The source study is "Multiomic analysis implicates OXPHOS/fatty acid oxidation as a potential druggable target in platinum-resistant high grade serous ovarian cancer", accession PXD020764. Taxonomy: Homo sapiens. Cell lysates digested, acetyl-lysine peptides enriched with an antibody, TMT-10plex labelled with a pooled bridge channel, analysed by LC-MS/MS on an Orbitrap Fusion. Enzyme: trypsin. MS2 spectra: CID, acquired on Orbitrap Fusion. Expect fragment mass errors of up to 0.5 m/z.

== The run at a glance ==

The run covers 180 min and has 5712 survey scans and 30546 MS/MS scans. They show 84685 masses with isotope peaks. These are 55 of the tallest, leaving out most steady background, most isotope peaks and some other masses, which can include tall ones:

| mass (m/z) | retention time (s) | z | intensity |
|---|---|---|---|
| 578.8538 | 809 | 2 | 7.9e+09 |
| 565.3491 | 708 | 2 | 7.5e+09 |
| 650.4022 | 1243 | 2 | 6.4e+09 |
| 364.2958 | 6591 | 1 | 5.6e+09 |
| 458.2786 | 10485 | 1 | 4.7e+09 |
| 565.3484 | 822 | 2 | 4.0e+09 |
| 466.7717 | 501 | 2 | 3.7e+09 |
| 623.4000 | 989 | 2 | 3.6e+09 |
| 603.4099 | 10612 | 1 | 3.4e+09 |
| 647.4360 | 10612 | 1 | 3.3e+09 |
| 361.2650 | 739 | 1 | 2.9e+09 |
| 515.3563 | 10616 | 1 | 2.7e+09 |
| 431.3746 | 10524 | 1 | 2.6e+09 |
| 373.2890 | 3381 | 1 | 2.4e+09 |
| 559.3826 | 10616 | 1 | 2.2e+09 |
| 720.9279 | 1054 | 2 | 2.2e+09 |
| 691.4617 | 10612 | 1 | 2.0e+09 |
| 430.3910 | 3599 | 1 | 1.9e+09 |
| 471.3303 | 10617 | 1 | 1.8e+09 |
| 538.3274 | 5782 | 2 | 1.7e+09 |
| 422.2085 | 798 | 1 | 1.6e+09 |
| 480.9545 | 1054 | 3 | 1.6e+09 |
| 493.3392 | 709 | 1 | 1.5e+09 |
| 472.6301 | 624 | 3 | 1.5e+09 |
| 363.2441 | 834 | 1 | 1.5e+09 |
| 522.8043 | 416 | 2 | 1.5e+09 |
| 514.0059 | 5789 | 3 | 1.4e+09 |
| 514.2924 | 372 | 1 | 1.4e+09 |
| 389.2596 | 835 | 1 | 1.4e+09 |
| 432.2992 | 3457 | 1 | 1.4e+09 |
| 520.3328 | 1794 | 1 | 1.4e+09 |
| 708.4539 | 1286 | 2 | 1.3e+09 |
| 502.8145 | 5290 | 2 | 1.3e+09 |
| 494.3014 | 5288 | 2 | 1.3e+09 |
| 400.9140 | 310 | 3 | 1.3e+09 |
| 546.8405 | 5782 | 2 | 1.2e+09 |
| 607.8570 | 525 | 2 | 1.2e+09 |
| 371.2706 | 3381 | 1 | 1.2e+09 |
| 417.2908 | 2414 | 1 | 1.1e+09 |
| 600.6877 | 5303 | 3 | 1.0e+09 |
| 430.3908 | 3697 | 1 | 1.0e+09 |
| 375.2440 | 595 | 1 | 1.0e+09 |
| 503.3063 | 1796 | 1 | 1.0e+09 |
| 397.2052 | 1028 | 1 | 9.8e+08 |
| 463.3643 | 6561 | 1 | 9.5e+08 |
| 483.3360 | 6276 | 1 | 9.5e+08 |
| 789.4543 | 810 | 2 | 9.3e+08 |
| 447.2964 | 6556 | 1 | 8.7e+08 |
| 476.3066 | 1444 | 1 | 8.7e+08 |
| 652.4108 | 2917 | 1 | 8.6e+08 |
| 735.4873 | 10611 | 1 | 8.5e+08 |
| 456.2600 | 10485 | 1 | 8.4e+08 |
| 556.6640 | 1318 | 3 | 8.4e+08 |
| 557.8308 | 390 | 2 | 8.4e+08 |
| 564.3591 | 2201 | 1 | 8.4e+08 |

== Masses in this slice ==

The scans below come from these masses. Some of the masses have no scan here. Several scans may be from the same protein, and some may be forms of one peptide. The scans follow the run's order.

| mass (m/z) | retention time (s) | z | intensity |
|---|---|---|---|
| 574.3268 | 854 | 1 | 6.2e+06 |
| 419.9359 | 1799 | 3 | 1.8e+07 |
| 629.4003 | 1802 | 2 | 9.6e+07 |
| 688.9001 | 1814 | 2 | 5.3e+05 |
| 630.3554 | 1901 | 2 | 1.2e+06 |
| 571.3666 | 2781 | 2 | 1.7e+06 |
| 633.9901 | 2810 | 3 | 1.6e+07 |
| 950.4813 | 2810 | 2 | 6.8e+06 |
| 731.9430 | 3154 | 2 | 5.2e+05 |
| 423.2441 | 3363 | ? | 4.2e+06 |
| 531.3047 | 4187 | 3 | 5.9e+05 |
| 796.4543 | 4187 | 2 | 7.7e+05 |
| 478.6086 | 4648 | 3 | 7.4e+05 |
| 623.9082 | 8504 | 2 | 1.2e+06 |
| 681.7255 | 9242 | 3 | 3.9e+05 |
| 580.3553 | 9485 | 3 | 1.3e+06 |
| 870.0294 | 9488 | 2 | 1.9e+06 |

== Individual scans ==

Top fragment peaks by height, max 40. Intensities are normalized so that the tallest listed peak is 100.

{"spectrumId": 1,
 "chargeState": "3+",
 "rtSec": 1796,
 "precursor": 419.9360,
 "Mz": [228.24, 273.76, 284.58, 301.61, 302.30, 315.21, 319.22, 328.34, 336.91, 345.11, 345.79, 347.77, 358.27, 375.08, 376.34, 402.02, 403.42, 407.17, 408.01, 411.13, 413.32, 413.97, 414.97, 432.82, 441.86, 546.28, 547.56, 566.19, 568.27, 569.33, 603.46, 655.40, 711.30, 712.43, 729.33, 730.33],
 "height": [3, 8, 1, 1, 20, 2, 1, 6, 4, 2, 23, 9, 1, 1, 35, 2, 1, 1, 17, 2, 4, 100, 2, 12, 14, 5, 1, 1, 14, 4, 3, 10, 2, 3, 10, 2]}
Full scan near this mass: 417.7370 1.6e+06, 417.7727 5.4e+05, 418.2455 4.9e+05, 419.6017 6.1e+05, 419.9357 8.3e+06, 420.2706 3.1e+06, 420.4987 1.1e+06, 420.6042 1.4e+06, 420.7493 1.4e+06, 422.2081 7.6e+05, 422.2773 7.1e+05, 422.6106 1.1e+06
Labelled peaks: 376.34 -> y1 +K(tmt) | 546.28 -> y2 +K(ac) | 273.76 -> y2++ | 603.46 -> y3 +G | 302.30 -> y3++ | 345.79 -> y4++ +S | 568.27 -> b4 | 655.40 -> b5 +S | 328.34 -> b5++ | 712.43 -> b6 +G | 336.91 -> y4-H2O++ | 347.77 -> b6-H2O++ | 432.82 -> b7-H2O++ | 441.86 -> b7++ or y6-H2O++ | 413.97 -> prec-H2O+++ | 569.33 -> b4 M+1
Possible sequences: {"(tmt)-AGPLSGK(ac)K(tmt)": 0.99}
From: Probable ATP-dependent RNA helicase DDX5 (DDX5, P17844)

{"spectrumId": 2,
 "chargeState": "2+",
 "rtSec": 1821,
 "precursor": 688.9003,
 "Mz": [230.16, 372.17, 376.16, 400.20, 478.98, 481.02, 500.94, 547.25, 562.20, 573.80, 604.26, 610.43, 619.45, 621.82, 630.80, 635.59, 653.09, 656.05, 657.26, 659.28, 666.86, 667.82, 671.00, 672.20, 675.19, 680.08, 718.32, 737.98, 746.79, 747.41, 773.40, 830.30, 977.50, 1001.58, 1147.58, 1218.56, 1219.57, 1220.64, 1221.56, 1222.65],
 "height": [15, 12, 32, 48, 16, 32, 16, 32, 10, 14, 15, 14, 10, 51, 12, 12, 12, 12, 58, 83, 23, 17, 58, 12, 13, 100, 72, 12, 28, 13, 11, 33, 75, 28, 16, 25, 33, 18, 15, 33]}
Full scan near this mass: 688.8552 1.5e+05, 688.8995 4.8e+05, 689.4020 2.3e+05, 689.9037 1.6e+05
Labelled peaks: 376.16 -> y1 +K(tmt) | 562.20 -> y3 +GE | 659.28 -> y4 +P | 773.40 -> y5 +N | 830.30 -> y6 +G | 977.50 -> y7 +F | 400.20 -> b1 +(tmt)-K(ac) | 547.25 -> b2 +F | 604.26 -> b3 +G | 718.32 -> b4 +N | 1001.58 -> b7 +PGE | 372.17 -> a1 | 680.08 -> prec-H2O++
Possible sequences: {"(tmt)-K(ac)FGNPGEK(tmt)": 0.99}
From: Probable ATP-dependent RNA helicase DDX5 (DDX5, P17844)

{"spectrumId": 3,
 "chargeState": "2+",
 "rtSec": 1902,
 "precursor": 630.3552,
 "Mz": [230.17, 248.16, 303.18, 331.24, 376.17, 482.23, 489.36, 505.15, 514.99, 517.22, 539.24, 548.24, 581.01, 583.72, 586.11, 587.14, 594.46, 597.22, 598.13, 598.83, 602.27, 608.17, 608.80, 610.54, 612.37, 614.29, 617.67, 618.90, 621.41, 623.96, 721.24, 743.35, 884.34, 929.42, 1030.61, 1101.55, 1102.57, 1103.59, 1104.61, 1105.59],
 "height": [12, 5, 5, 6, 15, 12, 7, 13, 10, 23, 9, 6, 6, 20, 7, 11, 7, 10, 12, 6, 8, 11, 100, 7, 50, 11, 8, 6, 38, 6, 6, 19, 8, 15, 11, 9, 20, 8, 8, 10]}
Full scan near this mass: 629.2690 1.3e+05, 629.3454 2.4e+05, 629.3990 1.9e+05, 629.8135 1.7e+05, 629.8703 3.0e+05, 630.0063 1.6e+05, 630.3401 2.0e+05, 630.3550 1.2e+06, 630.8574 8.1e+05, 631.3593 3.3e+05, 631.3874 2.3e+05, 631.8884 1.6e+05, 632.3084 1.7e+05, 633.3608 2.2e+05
Labelled peaks: 376.17 -> y1 +K(tmt) | 539.24 -> y2 +Y | 743.35 -> y4 +GF | 929.42 -> y6 +GE | 331.24 -> b1 +(tmt)-T | 517.22 -> b3 +GE | 721.24 -> b5 +GF | 884.34 -> b6 +Y | 303.18 -> a1 | 489.36 -> a3 | 621.41 -> prec-H2O++
Possible sequences: {"(tmt)-TGEGFYK(tmt)": 0.90}
From: Hydroxyacyl-coenzyme A dehydrogenase, mitochondrial (HADH, Q16836)

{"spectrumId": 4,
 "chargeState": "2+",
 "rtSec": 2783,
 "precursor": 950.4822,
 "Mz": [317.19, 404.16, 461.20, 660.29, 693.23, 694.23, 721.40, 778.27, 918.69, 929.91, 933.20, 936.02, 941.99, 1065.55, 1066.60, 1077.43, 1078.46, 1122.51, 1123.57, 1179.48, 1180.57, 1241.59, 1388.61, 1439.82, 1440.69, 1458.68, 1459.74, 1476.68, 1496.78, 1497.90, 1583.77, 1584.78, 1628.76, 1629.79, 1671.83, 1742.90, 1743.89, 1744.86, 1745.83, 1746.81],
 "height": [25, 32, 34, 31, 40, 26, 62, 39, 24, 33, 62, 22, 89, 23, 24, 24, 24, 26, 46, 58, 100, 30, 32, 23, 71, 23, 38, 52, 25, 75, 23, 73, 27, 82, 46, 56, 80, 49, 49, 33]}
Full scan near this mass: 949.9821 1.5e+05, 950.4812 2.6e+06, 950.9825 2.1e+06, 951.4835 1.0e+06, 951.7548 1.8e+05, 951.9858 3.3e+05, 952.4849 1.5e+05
Labelled peaks: 660.29 -> y5 | 1065.55 -> y9 | 1122.51 -> y10 +G | 1179.48 -> y11 +G | 1439.82 -> y13 +PY | 1496.78 -> y14 +G | 1583.77 -> y15 +S | 317.19 -> b1 +(tmt)-S | 404.16 -> b2 +S | 461.20 -> b3 +G | 721.40 -> b5 +PY | 778.27 -> b6 +G | 1077.43 -> b10 | 1458.68 -> b13 +YFA | 1628.76 -> b14 +K(ac)
Possible sequences: {"(tmt)-SSGPYGGGGQYFAK(ac)PR": 0.99}
From: Heterogeneous nuclear ribonucleoprotein A1 (HNRNPA1, P09651)

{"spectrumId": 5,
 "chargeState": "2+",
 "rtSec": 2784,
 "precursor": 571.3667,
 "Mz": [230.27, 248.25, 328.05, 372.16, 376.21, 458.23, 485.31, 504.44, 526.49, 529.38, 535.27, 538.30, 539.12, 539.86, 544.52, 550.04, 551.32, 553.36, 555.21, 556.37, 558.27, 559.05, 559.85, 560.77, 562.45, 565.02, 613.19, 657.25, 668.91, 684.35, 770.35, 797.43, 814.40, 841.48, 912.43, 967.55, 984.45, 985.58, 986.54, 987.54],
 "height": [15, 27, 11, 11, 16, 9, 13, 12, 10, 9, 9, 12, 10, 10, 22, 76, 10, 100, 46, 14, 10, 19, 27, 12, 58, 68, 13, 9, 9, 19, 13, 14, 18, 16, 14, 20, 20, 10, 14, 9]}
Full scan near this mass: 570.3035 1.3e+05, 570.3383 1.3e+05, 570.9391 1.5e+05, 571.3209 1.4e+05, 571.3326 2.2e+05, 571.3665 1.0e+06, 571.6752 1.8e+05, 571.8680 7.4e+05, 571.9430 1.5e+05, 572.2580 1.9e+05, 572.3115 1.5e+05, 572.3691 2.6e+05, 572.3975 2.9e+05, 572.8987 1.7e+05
Labelled peaks: 458.23 -> y3 +LK(ac)R | 529.38 -> y4 +A | 657.25 -> y5 +Q | 770.35 -> y6 +L | 841.48 -> y7 +A | 372.16 -> b2 +(tmt)-AA | 485.31 -> b3 +L | 613.19 -> b4 +Q | 684.35 -> b5 +A | 797.43 -> b6 +L | 967.55 -> b7 +K(ac) | 562.45 -> prec-H2O++
Possible sequences: {"(tmt)-AALQALK(ac)R": 0.99}
From: Charged multivesicular body protein 4b (CHMP4B, Q9H444) (or a close relative)

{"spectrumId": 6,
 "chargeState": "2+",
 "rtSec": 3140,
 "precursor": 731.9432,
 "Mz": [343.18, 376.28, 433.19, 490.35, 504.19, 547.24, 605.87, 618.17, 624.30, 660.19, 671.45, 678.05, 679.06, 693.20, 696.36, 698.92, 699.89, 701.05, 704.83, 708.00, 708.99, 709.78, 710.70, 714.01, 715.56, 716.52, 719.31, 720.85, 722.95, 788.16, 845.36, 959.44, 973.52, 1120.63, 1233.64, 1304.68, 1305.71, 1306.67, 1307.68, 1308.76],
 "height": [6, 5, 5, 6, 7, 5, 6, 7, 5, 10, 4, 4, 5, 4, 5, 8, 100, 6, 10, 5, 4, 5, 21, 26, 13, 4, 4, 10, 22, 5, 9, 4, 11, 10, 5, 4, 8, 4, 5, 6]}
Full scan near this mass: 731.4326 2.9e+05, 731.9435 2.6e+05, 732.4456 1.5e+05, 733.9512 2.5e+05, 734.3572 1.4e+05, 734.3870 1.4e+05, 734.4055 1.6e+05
Labelled peaks: 376.28 -> y1 +K(tmt) | 433.19 -> y2 +G | 504.19 -> y3 +A | 845.36 -> y7 | 973.52 -> y9 +GA | 1120.63 -> y10 +F | 343.18 -> b1 +(tmt)-L | 490.35 -> b2 +F | 547.24 -> b3 +G | 618.17 -> b4 +A | 959.44 -> b8 | 722.95 -> prec-H2O++
Possible sequences: {"(tmt)-LFGAGGGK(ac)AGK(tmt)": 0.99}
From: Charged multivesicular body protein 4b (CHMP4B, Q9H444)

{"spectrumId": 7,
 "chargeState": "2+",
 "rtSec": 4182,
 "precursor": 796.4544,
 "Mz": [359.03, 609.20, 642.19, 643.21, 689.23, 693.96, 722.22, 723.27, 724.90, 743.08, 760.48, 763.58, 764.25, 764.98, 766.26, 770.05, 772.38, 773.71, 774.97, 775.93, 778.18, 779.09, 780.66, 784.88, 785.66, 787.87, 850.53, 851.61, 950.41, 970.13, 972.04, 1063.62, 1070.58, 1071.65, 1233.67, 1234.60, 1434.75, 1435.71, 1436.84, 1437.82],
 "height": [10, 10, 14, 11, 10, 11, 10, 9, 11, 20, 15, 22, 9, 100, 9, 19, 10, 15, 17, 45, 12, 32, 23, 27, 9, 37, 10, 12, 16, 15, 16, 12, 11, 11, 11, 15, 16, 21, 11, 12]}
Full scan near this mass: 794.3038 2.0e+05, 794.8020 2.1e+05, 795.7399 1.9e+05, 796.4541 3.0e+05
Labelled peaks: 1070.58 -> y9 | 1233.67 -> y10 +Y | 359.03 -> b1 +(tmt)-E | 609.20 -> b3 +YS | 722.22 -> b4 +L | 850.53 -> b5 +Q | 787.87 -> prec-H2O++
Possible sequences: {"(tmt)-EYSLQVLK(ac)NAR": 0.90}
From: Serine hydroxymethyltransferase, mitochondrial (SHMT2, P34897)

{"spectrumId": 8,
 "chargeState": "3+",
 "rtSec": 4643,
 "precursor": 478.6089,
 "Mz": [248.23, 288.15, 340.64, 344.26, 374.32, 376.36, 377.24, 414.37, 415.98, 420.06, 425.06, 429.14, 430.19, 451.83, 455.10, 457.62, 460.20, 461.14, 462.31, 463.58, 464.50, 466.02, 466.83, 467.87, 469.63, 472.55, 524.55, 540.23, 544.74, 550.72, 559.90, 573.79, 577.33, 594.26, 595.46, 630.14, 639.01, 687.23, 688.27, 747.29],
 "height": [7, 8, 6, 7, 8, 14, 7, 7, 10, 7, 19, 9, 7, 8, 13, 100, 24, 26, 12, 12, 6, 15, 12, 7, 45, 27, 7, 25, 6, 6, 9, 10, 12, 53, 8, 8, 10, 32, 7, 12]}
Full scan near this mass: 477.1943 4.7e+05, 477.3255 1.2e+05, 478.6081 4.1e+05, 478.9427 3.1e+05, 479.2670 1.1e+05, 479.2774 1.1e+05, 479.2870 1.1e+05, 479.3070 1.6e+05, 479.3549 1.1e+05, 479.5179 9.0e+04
Labelled peaks: 288.15 -> y2 +LR | 425.06 -> y3 +H | 540.23 -> y4 +D | 687.23 -> y5 +F | 344.26 -> y5++ | 429.14 -> y6++ +K(ac) | 577.33 -> b3 +(tmt)-ISF | 747.29 -> b4 +K(ac) | 374.32 -> b4++ | 573.79 -> b7++ +FDH | 630.14 -> b8++ +L | 472.55 -> prec-H2O+++ | 688.27 -> y5 M+1
Possible sequences: {"(tmt)-ISFK(ac)FDHLR": 0.99}
From: F-actin-capping protein subunit alpha-1 (CAPZA1, P52907)

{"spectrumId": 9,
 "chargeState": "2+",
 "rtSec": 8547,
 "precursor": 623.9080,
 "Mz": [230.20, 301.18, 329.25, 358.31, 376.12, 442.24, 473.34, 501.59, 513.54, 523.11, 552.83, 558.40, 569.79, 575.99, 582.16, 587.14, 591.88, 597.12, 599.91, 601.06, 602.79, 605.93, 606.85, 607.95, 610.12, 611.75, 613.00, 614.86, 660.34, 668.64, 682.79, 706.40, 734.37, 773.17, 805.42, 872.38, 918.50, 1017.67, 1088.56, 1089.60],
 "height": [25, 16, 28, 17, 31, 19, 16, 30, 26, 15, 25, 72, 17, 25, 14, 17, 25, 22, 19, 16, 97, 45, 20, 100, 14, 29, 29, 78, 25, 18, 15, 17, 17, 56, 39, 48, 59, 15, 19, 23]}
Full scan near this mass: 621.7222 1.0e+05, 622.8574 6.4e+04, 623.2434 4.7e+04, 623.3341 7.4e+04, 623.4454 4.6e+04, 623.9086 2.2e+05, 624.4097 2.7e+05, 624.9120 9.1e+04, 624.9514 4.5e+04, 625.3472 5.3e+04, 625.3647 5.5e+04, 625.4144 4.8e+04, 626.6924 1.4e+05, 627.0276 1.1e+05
Labelled peaks: 734.37 -> y6 | 805.42 -> y7 +A | 918.50 -> y8 +L | 329.25 -> b1 +(tmt)-V | 442.24 -> b2 +L | 660.34 -> b4 +AF | 872.38 -> b6 +LV | 301.18 -> a1 | 614.86 -> prec-H2O++
Possible sequences: {"(tmt)-VLAFLVLSR": 0.99}
From: Nucleolar complex protein 2 homolog (NOC2L, Q9Y3T9)

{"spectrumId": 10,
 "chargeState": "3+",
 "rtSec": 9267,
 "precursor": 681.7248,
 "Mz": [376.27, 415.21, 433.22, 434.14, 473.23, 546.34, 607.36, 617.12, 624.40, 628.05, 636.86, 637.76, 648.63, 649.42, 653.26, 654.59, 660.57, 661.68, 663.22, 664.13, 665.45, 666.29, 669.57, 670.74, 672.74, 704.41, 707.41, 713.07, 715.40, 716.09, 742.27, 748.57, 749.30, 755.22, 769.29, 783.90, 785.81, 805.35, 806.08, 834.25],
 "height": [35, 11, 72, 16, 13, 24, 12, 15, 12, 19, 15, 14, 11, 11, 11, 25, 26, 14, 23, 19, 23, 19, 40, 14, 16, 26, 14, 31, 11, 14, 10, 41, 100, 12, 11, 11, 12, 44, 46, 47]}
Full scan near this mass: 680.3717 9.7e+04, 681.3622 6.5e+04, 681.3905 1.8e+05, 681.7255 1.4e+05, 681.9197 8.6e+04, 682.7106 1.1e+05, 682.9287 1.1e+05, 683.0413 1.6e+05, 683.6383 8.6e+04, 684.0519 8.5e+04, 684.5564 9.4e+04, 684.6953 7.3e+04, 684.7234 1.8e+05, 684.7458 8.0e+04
Labelled peaks: 376.27 -> y1 +K(tmt) | 433.22 -> y2 +G | 546.34 -> y3 +L | 607.36 -> b3 +(tmt)-TFE | 749.30 -> b11++ | 805.35 -> b12++ +L | 834.25 -> b13++ +G | 415.21 -> y2-H2O | 434.14 -> y2 M+1
Possible sequences: {"(tmt)-TFESLVDFSK(ac)ALGK(tmt) picked at isotope +1": 0.65}
From: Hydroxyacyl-coenzyme A dehydrogenase, mitochondrial (HADH, Q16836), if the peptide is right

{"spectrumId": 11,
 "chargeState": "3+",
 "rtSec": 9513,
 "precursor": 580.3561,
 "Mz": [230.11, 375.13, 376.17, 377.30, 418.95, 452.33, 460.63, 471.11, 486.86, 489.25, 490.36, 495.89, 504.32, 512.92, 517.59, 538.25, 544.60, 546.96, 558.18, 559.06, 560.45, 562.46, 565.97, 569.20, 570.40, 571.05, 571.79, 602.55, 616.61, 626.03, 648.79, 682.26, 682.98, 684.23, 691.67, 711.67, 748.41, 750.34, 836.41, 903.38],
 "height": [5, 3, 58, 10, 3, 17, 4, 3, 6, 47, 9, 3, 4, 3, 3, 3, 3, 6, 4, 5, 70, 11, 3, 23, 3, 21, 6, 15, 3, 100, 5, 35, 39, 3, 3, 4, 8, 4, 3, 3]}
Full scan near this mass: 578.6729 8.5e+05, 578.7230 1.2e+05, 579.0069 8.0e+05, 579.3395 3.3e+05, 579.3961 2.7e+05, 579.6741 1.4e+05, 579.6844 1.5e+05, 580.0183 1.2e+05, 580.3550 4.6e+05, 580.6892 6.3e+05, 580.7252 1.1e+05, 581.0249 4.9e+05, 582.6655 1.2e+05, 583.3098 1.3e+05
Labelled peaks: 376.17 -> y1 +K(tmt) | 489.25 -> y2 +L | 602.55 -> y3 +L | 836.41 -> y5 +SF | 418.95 -> y5++ | 471.11 -> b2 +(tmt)-LQ | 903.38 -> b5 +DFK(ac) | 452.33 -> b5++ | 495.89 -> b6++ +S | 626.03 -> b8++ +FL | 682.26 -> b9++ +L | 560.45 -> b7-H2O++ | 558.18 -> a3 | 569.20 -> b7++ or b3-NH3 | 377.30 -> y1 M+1 | 490.36 -> y2 M+1
Possible sequences: {"(tmt)-LQDFK(ac)SFLLK(tmt)": 0.99}
From: Serine hydroxymethyltransferase, mitochondrial (SHMT2, P34897)

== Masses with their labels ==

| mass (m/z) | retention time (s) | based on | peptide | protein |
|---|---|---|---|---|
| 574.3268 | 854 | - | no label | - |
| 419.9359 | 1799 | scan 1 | (tmt)-AGPLSGK(ac)K(tmt) | DDX5 |
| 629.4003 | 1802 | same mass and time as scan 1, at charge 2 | (tmt)-AGPLSGK(ac)K(tmt) | DDX5 |
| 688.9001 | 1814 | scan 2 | (tmt)-K(ac)FGNPGEK(tmt) | DDX5 |
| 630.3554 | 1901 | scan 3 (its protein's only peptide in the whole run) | (tmt)-TGEGFYK(tmt) | HADH (rests on one peptide) |
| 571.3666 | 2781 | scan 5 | (tmt)-AALQALK(ac)R | CHMP4B (or a close relative) |
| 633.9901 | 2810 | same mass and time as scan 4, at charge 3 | (tmt)-SSGPYGGGGQYFAK(ac)PR | HNRNPA1 |
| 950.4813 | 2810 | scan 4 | (tmt)-SSGPYGGGGQYFAK(ac)PR | HNRNPA1 |
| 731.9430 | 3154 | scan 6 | (tmt)-LFGAGGGK(ac)AGK(tmt) | CHMP4B |
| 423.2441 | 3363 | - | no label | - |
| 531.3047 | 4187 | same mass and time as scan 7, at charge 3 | (tmt)-EYSLQVLK(ac)NAR | SHMT2 |
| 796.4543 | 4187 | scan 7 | (tmt)-EYSLQVLK(ac)NAR | SHMT2 |
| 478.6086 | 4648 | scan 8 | (tmt)-ISFK(ac)FDHLR | CAPZA1 |
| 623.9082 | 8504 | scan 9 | (tmt)-VLAFLVLSR | NOC2L |
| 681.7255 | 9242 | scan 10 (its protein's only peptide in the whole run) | (tmt)-TFESLVDFSK(ac)ALGK(tmt) picked at isotope +1 (uncertain) | HADH, if the peptide is right (rests on one peptide) |
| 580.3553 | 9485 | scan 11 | (tmt)-LQDFK(ac)SFLLK(tmt) | SHMT2 |
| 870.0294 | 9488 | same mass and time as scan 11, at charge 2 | (tmt)-LQDFK(ac)SFLLK(tmt) | SHMT2 |

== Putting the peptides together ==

- Scans 1 and 2: 2 peptides of Probable ATP-dependent RNA helicase DDX5 (DDX5, P17844). These scans cover residues 26-40 of its 614 residues.
- Scans 5 and 6: 2 peptides of Charged multivesicular body protein 4b (CHMP4B, Q9H444). These scans cover residues 7-17 and 64-71 of its 224 residues. 1 of the peptides could also come from a close relative.
- Scans 7 and 11: 2 peptides of Serine hydroxymethyltransferase, mitochondrial (SHMT2, P34897). These scans cover residues 349-359 and 465-474 of its 504 residues.